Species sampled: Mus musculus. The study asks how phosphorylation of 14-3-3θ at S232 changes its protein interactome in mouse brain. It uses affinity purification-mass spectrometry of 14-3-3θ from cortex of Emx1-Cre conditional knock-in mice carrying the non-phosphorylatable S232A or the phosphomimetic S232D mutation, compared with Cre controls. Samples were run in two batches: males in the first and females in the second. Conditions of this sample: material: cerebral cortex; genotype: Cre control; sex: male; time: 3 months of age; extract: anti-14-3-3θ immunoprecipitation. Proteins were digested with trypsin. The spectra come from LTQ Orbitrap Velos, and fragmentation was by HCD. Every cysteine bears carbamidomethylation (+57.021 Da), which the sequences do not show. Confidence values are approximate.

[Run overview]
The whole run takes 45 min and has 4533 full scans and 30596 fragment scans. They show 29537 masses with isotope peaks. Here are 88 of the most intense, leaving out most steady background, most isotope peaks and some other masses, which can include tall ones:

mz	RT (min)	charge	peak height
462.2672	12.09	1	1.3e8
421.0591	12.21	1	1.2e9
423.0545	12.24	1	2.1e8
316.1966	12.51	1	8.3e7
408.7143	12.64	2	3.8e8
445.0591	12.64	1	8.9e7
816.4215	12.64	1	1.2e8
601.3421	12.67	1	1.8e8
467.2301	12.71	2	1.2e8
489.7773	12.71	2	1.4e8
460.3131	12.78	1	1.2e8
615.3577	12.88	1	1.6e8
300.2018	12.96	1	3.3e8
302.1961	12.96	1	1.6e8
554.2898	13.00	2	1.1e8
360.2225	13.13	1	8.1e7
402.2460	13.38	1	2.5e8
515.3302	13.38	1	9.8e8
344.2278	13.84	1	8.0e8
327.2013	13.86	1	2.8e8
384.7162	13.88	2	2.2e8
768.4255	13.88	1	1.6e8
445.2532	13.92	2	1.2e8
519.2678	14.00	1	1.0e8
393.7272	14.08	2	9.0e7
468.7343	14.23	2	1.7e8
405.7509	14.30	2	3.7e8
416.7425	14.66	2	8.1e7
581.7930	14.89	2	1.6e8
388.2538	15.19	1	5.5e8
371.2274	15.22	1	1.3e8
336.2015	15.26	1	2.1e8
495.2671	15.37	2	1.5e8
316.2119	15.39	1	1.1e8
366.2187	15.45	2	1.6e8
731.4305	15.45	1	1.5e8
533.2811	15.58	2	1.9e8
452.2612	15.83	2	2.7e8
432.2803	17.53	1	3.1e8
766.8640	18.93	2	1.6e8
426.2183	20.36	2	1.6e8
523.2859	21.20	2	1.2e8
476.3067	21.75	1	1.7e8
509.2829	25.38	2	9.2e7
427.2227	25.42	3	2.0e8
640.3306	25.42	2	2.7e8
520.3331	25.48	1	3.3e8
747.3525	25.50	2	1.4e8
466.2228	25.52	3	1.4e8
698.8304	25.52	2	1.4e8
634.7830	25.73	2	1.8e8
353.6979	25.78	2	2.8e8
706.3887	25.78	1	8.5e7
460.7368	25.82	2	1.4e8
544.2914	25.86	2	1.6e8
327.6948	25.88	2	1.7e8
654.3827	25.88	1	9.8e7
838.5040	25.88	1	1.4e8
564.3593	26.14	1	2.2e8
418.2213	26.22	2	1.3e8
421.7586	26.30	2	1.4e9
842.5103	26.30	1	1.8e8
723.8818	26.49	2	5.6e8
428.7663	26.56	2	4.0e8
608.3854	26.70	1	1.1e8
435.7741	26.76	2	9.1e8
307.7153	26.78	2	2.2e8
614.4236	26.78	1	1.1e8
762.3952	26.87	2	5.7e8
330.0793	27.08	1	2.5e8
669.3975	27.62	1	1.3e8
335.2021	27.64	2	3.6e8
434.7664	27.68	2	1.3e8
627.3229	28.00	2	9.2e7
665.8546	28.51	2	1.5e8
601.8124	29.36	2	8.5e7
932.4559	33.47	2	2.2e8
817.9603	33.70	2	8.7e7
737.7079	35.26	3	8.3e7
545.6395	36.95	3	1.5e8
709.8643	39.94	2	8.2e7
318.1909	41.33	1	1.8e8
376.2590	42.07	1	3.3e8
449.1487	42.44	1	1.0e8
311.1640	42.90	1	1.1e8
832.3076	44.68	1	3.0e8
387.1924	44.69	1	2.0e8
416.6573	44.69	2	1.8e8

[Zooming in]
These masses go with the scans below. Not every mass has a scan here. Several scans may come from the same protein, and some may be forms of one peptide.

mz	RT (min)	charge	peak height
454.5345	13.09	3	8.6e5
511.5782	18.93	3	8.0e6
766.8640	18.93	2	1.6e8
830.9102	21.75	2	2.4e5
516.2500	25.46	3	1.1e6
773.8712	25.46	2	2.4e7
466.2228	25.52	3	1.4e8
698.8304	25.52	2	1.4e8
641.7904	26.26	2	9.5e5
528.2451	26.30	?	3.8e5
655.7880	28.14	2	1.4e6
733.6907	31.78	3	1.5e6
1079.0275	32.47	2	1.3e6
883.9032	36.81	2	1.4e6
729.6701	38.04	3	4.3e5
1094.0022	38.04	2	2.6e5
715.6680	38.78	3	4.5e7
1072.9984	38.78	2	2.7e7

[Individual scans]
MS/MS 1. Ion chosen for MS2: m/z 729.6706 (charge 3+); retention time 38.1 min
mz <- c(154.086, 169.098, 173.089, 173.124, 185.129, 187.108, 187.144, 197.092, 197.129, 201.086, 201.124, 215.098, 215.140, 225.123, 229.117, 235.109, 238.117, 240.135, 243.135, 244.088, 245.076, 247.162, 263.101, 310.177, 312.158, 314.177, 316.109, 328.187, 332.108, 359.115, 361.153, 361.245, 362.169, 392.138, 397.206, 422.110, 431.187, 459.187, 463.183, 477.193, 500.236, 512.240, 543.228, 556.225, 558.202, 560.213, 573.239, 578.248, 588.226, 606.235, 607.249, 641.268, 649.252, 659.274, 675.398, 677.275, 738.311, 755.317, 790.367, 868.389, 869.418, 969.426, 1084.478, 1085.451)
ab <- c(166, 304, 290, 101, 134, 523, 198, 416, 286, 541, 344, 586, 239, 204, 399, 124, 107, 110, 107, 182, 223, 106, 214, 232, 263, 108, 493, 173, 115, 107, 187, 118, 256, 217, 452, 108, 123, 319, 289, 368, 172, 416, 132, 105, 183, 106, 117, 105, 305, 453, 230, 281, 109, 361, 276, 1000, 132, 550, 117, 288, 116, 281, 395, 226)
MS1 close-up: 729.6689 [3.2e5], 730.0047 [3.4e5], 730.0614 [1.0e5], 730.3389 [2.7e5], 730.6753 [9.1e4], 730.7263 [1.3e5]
Proposed sequence: [Acetyl]-TAFDEAIAELDTLNEDSYK
Certainty: highly likely
From: 14-3-3 protein theta (Ywhaq, P68254)
Annotated peaks: 677.275 b6 | 215.098 b2 | 755.317 y6 | 201.086 int EA | 187.108 a2 | 316.109 int DEA | 606.235 b5 | 397.206 y3 | 197.092 b2-H2O | 512.240 y4 | 229.117 int LD | 1084.478 y9 | 477.193 b4 | 659.274 b6-H2O | 201.124 int LD-CO | 459.187 b4-H2O | 588.226 b5-H2O | 463.183 int AFDE | 868.389 y7 | 197.129 int TL-H2O | 641.268 y5 | 362.169 b3 | 215.140 int TL | 310.177 y2 | 245.076 int DE | 263.101 int FD | 225.123 int EL-H2O | 187.144 int TL-CO | 185.129 int AI | 790.367 b7 | 332.108 int EDS | 359.115 int NED | 243.135 int EL

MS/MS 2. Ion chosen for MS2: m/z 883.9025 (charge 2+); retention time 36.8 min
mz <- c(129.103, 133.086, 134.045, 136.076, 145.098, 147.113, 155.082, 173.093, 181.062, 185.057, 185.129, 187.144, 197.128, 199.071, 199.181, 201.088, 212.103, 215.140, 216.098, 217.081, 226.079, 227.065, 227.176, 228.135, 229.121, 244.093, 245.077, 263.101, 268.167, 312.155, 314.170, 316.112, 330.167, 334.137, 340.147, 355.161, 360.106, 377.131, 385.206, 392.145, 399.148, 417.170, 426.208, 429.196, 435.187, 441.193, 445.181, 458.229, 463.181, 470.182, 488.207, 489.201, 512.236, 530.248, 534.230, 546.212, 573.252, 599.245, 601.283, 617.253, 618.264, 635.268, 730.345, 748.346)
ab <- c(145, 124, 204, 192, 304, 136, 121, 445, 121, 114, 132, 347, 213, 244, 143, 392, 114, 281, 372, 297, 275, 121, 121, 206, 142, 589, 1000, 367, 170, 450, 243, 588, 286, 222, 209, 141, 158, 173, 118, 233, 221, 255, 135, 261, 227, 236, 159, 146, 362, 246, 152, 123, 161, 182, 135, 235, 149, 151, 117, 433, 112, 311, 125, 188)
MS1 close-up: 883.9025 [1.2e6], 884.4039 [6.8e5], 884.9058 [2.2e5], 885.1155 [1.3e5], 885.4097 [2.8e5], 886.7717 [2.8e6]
Proposed sequence: TAFDEAIAELDTLNED
Certainty: more likely than not
From: 14-3-3 protein theta (Ywhaq, P68254), if the peptide is right
Annotated peaks: 245.077 y2-H2O | 316.112 int DEA | 312.155 int LDT-H2O | 173.093 b2 | 617.253 b6-H2O | 463.181 int AFDE | 635.268 b6 | 145.098 a2 | 330.167 int LDT | 429.196 int DEAI | 314.170 int EAI | 392.145 int FDE | 435.187 b4 | 134.045 y1 | 748.346 b7 | 377.131 y3 | 360.106 y3-NH3 | 573.252 y5-H2O | 458.229 int TLNE | 730.345 b7-H2O | 155.082 b2-H2O | 385.206 int EAIA

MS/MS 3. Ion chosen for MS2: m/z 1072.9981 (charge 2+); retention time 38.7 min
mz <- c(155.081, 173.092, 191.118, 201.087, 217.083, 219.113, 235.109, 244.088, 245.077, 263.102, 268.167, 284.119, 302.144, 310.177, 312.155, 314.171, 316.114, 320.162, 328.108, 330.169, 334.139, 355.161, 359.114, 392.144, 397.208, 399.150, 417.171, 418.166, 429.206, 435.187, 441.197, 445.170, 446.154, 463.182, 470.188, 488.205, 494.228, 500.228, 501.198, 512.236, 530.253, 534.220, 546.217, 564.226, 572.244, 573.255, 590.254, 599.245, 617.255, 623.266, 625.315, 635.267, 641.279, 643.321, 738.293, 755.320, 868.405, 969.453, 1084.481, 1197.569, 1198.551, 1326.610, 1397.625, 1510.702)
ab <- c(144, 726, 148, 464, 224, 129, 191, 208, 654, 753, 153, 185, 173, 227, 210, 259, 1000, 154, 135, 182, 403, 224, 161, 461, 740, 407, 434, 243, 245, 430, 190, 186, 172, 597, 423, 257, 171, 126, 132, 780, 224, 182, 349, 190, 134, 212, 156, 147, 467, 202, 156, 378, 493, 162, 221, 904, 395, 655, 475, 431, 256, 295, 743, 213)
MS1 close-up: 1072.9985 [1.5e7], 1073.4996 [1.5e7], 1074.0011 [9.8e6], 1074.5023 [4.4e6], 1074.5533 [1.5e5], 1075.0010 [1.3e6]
Against scan 1, this peptide measures about 42.01 Da lighter. Recurring here: that scan's y2, y3, y4, y5, y6, y7 and y9. Moved by the same mass: scan 1's b2 to 173.092, b3 to 320.162, b4 to 435.187, b5 to 564.226, b6 to 635.267.
Proposed sequence: TAFDEAIAELDTLNEDSYK
Certainty: almost certain
From: 14-3-3 protein theta (Ywhaq, P68254)
Annotated peaks: 316.114 int DEA | 755.320 y6 | 512.236 y4 | 263.102 int FD | 397.208 y3 | 173.092 b2 | 969.453 y8 | 245.077 int DE | 463.182 int AFDE | 641.279 y5 | 1084.481 y9 | 617.255 b6-H2O | 201.087 int EA | 392.144 int FDE | 417.171 b4-H2O | 1197.569 y10 | 435.187 b4 | 334.139 int AFD | 868.405 y7 | 635.267 b6 | 546.217 b5-H2O | 1326.610 y11 | 314.171 int EAI | 310.177 y2 | 217.083 int DT | 738.293 y6-NH3 | 623.266 y5-H2O | 235.109 int FD-CO | 564.226 b5 | 446.154 int NEDS | 494.228 y4-H2O | 320.162 b3 | 191.118 int AF-CO | 155.081 b2-H2O | 219.113 int AF

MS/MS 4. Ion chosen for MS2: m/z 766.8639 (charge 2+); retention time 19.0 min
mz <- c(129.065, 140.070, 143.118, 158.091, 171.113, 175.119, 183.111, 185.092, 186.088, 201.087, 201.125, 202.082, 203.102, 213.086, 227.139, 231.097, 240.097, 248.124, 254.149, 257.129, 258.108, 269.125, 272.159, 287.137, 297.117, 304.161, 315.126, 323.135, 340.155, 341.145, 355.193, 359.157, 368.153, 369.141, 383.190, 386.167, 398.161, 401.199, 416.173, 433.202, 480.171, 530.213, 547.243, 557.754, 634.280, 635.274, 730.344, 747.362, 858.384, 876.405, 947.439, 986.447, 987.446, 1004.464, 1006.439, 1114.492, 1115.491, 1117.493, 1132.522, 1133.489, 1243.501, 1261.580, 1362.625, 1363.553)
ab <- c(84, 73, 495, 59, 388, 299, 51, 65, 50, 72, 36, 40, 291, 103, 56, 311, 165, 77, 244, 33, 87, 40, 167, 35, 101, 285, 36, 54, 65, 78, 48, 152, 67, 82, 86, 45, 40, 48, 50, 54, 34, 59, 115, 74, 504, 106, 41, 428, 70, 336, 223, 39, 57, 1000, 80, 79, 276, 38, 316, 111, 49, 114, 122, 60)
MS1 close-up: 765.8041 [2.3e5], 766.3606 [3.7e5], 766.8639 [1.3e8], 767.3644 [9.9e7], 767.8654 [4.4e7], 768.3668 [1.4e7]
Proposed sequence: AVTEQGAELSNEER
Certainty: almost certain
From: 14-3-3 protein theta (Ywhaq, P68254)
Annotated peaks: 1004.464 y9 | 634.280 y5 | 143.118 a2 | 747.362 y6 | 171.113 b2 | 876.405 y7 | 1132.522 y10 | 231.097 int TE | 175.119 y1 | 203.102 int TE-CO | 304.161 y2 | 1115.491 y10-NH3 | 254.149 b3-H2O | 947.439 y8 | 272.159 b3 | 240.097 int EQ-H2O | 359.157 int TEQ | 1362.625 y12 | 547.243 y4 | 1261.580 y11 | 213.086 int TE-H2O | 258.108 int EQ | 383.190 b4-H2O | 129.065 int GA | 341.145 int TEQ-H2O | 557.754 y10-H2O(2+) | 201.087 int AE | 858.384 y7-H2O | 158.091 y1-NH3 | 530.213 y4-NH3 | 987.446 y9-NH3 | 433.202 y3 | 183.111 int VT-H2O | 416.173 y3-NH3 | 186.088 int QG | 401.199 b4 | 386.167 int EQGA | 730.344 y6-NH3 | 202.082 int SN | 986.447 y9-H2O | 201.125 int VT | 287.137 y2-NH3

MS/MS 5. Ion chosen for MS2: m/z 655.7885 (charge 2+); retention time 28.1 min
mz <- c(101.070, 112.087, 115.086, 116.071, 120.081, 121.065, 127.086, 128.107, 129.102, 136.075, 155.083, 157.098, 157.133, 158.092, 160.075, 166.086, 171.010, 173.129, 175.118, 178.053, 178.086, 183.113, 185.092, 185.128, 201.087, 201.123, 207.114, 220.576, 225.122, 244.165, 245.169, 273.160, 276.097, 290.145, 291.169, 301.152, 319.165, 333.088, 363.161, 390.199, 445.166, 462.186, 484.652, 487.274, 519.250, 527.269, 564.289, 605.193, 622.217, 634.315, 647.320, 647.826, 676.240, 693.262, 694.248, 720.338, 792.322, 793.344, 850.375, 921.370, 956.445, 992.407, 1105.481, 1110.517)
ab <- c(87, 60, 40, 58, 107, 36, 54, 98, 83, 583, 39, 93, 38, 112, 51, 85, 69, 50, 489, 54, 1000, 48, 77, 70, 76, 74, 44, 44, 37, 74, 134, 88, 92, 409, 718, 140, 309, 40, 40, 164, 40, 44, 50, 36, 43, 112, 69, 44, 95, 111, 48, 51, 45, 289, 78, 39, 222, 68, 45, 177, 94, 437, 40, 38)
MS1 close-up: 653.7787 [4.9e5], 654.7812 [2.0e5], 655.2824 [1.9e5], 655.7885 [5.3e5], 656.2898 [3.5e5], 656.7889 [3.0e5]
Proposed sequence: [Acetyl]-YLAEVACGDDR
Certainty: highly likely
From: 14-3-3 protein theta (Ywhaq, P68254)
Annotated peaks: 178.086 a1 | 291.169 a2 | 136.075 Imm-Y | 175.118 y1 | 992.407 y9 | 290.145 y2 | 319.165 b2 | 693.262 y6 | 792.322 y7 | 921.370 y8 | 390.199 b3 | 301.152 b2-H2O | 158.092 y1-NH3 | 622.217 y5 | 201.087 int AE | 185.128 int LA | 112.087 Imm-R-NH3 | 676.240 y6-NH3 | 605.193 y5-NH3 | 462.186 y4 | 519.250 b4 | 1105.481 y10 | 445.166 y4-NH3 | 333.088 int CGD | 157.133 int LA-CO

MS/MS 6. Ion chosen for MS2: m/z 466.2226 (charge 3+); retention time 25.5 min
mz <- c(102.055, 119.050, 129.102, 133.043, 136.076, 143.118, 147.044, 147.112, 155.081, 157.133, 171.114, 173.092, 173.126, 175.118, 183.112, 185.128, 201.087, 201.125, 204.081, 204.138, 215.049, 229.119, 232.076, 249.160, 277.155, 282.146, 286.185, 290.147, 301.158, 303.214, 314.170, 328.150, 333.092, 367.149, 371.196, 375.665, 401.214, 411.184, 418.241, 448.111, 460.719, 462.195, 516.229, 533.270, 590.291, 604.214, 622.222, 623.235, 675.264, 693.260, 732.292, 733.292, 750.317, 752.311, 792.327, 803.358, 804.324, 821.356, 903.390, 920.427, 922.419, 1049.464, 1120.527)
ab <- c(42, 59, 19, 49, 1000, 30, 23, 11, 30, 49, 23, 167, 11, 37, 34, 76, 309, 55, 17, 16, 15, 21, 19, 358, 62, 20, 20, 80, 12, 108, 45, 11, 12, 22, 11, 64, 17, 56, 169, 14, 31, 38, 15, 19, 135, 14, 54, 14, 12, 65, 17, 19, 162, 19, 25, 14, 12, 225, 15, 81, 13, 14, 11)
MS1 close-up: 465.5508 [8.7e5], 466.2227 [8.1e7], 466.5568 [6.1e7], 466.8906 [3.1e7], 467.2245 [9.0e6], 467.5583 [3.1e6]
Proposed sequence: YLAEVACGDDRK
Certainty: almost certain
From: 14-3-3 protein theta (Ywhaq, P68254)
Annotated peaks: 136.076 Imm-Y | 249.160 a2 | 201.087 int AE | 821.356 y7 | 418.241 y3 | 173.092 int AE-CO | 750.317 y6 | 590.291 y5 | 303.214 y2 | 920.427 y8 | 185.128 int LA | 375.665 y6(2+) | 277.155 b2 | 411.184 y7(2+) | 201.125 int EV-CO | 133.043 Imm-C(cam) | 157.133 int LA-CO | 314.170 int LAE | 102.055 Imm-E | 460.719 y8(2+) | 143.118 int VA-CO | 171.114 int VA | 367.149 y6-NH3(2+) | 229.119 int EV | 286.185 y2-NH3 | 533.270 y4 | 733.292 y6-NH3 | 232.076 int AC | 129.102 y1-H2O | 401.214 y3-NH3 | 204.081 int AC-CO | 516.229 y9-H2O(2+) | 903.390 y8-NH3 | 1049.464 y9 | 448.111 int CGDD | 803.358 y7-H2O | 804.324 y7-NH3 | 371.196 int AEVA | 147.112 y1

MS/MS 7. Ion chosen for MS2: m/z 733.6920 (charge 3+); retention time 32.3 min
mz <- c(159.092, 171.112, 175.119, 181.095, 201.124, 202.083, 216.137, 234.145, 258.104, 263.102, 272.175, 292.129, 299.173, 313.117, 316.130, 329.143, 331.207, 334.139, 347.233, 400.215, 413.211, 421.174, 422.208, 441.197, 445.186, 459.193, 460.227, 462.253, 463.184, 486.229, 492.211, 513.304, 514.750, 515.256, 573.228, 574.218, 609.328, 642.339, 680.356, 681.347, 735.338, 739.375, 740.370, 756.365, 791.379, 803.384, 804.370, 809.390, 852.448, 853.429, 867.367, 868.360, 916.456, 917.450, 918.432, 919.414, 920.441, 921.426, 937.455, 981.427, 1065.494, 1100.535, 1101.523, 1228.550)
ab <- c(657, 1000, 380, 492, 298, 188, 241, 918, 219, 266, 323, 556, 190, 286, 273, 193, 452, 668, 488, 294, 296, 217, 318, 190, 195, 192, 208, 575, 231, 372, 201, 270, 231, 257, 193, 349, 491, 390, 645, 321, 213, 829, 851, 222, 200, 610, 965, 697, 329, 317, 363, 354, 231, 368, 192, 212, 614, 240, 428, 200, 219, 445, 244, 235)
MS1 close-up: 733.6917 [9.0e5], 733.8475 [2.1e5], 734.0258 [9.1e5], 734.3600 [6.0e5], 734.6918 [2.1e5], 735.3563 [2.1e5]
Proposed sequence: [Acetyl]-KQTIENSQGAYQEAFDISK
Certainty: highly likely
From: 14-3-3 protein theta (Ywhaq, P68254)
Annotated peaks: 171.112 b1 | 234.145 y2 | 739.375 b6-NH3 | 809.390 y7 | 334.139 int AFD | 680.356 y6 | 920.441 y8-NH3 | 462.253 y4 | 292.129 int YQ | 609.328 y5 | 347.233 y3 | 1100.535 y9 | 937.455 y8 | 642.339 b5 | 422.208 b7(2+) | 201.124 int IS | 413.211 b7-H2O(2+) | 400.215 b3 | 513.304 b4 | 263.102 int FD | 515.256 b9(2+) iso1 | 216.137 y2-H2O | 514.750 b9(2+) | 460.227 y8-H2O(2+) | 791.379 y7-H2O | 329.143 int QEA | 299.173 b2 | 202.083 int NS

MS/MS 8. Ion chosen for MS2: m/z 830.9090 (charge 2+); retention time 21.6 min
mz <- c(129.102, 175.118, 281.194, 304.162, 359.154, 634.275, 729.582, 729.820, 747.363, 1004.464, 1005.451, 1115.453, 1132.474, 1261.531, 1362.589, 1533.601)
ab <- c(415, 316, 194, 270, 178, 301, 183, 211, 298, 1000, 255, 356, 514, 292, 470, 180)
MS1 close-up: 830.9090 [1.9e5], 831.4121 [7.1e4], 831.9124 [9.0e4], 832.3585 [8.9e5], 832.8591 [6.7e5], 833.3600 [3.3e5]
Compared with scan 4, the neutral mass is about 128.09 Da heavier. Shared peaks include that scan's y1, y2, y5, y6 and y9.
Proposed sequence: KAVTEQGAELSNEER
Certainty: highly likely
From: 14-3-3 protein theta (Ywhaq, P68254)
Annotated peaks: 1004.464 y9 | 1362.589 y12 | 175.118 y1 | 634.275 y5 | 747.363 y6 | 304.162 y2 | 281.194 b3-H2O | 359.154 int TEQ

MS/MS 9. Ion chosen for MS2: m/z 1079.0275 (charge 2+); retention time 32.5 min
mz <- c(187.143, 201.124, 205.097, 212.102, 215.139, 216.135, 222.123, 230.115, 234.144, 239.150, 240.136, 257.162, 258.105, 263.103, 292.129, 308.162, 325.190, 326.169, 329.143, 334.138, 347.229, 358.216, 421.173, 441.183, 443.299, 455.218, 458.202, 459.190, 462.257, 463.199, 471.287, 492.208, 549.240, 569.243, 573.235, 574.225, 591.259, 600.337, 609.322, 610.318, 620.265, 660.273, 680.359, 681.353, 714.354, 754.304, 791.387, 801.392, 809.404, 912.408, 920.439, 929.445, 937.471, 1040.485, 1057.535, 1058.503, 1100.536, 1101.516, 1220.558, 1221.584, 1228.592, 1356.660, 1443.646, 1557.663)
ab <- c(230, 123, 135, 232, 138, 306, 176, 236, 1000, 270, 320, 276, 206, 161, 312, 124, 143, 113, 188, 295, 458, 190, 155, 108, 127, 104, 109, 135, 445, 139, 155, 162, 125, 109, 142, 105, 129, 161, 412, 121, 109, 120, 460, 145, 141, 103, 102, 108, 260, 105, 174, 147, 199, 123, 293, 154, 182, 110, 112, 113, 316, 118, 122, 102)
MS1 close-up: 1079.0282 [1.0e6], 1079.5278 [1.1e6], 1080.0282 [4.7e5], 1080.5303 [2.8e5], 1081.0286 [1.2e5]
Relative to scan 7, the neutral mass is about 42.01 Da lighter. Recurring here: that scan's y2, y3, y4, y5, y6, y7, y8 and y9. Shifted by that mass: that scan's b2 to 257.162, b4 to 471.287, b5 to 600.337.
Proposed sequence: KQTIENSQGAYQEAFDISK
Certainty: almost certain
From: 14-3-3 protein theta (Ywhaq, P68254)
Annotated peaks: 234.144 y2 | 680.359 y6 | 347.229 y3 | 462.257 y4 | 609.322 y5 | 240.136 b2-NH3 | 1228.592 y11 | 292.129 int YQ | 216.135 y2-H2O | 334.138 int AFD | 1057.535 b10 | 257.162 b2 | 239.150 b2-H2O | 809.404 y7 | 230.115 int QT | 212.102 int QT-H2O | 187.143 int TI-CO | 937.471 y8 | 358.216 b3 | 1100.536 y9 | 920.439 y8-NH3 | 492.208 int AYQE | 263.103 int FD | 600.337 b5 | 471.287 b4 | 421.173 int YQE | 215.139 int TI | 443.299 a4 | 201.124 int IS | 1040.485 b10-NH3 | 1356.660 y12 | 791.387 y7-H2O

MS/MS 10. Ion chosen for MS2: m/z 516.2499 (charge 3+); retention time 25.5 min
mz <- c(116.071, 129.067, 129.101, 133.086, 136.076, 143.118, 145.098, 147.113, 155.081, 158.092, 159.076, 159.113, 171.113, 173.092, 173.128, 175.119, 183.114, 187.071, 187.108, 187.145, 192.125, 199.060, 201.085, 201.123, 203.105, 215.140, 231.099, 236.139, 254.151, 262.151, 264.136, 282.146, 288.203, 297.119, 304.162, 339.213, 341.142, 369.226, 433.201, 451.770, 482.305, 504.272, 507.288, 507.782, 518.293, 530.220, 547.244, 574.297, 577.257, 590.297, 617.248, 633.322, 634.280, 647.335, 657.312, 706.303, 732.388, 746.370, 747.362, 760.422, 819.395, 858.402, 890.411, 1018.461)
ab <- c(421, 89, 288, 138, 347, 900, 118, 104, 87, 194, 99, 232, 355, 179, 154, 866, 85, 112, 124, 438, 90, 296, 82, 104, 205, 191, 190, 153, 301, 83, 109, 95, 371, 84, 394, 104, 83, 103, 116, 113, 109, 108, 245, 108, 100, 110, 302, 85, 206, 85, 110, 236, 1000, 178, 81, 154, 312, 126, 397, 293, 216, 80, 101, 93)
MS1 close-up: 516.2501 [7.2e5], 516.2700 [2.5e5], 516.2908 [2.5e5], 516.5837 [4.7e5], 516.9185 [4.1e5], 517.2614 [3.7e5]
Against scan 4, the neutral mass is about 14.01 Da heavier. Recurring here: scan 4's b2, y1, y2, y3, y4, y5 and y6. Moved by the same mass: that scan's y7 to 890.411, y9 to 1018.461.
Proposed sequence: AVTEQGAE[Methyl]LSNEER
Certainty: highly likely
From: 14-3-3 protein theta (Ywhaq, P68254)
Annotated peaks: 634.280 y5 | 143.118 a2 | 175.119 y1 | 747.362 y6 | 304.162 y2 | 171.113 b2 | 547.244 y4 | 254.151 b3-H2O | 158.092 y1-NH3 | 433.201 y3 | 617.248 y5-NH3 | 530.220 y4-NH3 | 890.411 y7 | 1018.461 y9 | 657.312 b7

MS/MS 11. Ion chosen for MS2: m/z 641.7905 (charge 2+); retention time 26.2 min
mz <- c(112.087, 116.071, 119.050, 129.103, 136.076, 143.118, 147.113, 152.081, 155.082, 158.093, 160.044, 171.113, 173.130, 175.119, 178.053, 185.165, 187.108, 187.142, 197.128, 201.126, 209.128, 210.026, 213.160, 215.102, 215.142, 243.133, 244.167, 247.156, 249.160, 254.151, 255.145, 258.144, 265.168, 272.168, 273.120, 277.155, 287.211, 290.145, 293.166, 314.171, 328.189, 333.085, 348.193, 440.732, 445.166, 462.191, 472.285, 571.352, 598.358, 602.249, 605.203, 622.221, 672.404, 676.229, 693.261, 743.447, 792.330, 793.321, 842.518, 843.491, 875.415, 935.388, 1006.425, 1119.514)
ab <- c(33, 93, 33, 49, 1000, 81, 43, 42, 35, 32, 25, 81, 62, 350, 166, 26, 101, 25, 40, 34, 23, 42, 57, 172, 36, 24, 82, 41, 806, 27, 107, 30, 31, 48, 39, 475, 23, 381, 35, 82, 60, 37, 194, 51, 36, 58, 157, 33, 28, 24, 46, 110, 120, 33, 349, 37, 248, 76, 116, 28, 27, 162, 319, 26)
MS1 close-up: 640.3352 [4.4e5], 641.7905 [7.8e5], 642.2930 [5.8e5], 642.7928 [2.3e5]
Compared with scan 5, this peptide measures about 28.00 Da lighter. Recurring here: scan 5's y1, y2, y4, y5, y6 and y7.
Proposed sequence: YLAE[Methyl]VACGDDR
Certainty: highly likely
From: 14-3-3 protein theta (Ywhaq, P68254)
Annotated peaks: 136.076 Imm-Y | 249.160 a2 | 277.155 b2 | 290.145 y2 | 175.119 y1 | 693.261 y6 | 1006.425 y9 | 792.330 y7 | 348.193 b3 | 215.102 int AE[Methyl] | 935.388 y8 | 622.221 y5 | 187.108 int AE[Methyl]-CO | 314.171 int AE[Methyl]V | 143.118 int VA-CO | 171.113 int VA | 328.189 int LAE[Methyl] | 462.191 y4 | 605.203 y5-NH3 | 273.120 y2-NH3 | 333.085 int CGD | 445.166 y4-NH3 | 112.087 Imm-R-NH3 | 676.229 y6-NH3 | 158.093 y1-NH3 | 1119.514 y10 | 243.133 int E[Methyl]V

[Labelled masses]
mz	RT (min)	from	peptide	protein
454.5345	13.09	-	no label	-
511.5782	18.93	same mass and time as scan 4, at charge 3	AVTEQGAELSNEER	Ywhaq
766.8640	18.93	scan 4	AVTEQGAELSNEER	Ywhaq
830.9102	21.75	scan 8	KAVTEQGAELSNEER	Ywhaq
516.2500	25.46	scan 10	AVTEQGAE[Methyl]LSNEER	Ywhaq
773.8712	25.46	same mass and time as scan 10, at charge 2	AVTEQGAE[Methyl]LSNEER	Ywhaq
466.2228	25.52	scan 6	YLAEVACGDDRK	Ywhaq
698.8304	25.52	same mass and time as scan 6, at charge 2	YLAEVACGDDRK	Ywhaq
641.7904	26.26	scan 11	YLAE[Methyl]VACGDDR	Ywhaq
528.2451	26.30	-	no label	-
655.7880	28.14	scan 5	[Acetyl]-YLAEVACGDDR	Ywhaq
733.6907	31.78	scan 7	[Acetyl]-KQTIENSQGAYQEAFDISK	Ywhaq
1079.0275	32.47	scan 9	KQTIENSQGAYQEAFDISK	Ywhaq
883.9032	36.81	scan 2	TAFDEAIAELDTLNED (uncertain)	Ywhaq, if the peptide is right
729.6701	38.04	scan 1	[Acetyl]-TAFDEAIAELDTLNEDSYK	Ywhaq
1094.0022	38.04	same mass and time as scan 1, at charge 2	[Acetyl]-TAFDEAIAELDTLNEDSYK	Ywhaq
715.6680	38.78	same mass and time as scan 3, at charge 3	TAFDEAIAELDTLNEDSYK	Ywhaq
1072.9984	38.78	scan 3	TAFDEAIAELDTLNEDSYK	Ywhaq

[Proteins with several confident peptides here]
- Scans 1, 3, 4, 5, 6, 7, 8, 9, 10 and 11: 6 peptides of 14-3-3 protein theta (Ywhaq, P68254). These scans cover residues 27-41, 128-157 and 194-212 of its 245 residues. Scan 2 may belong here too.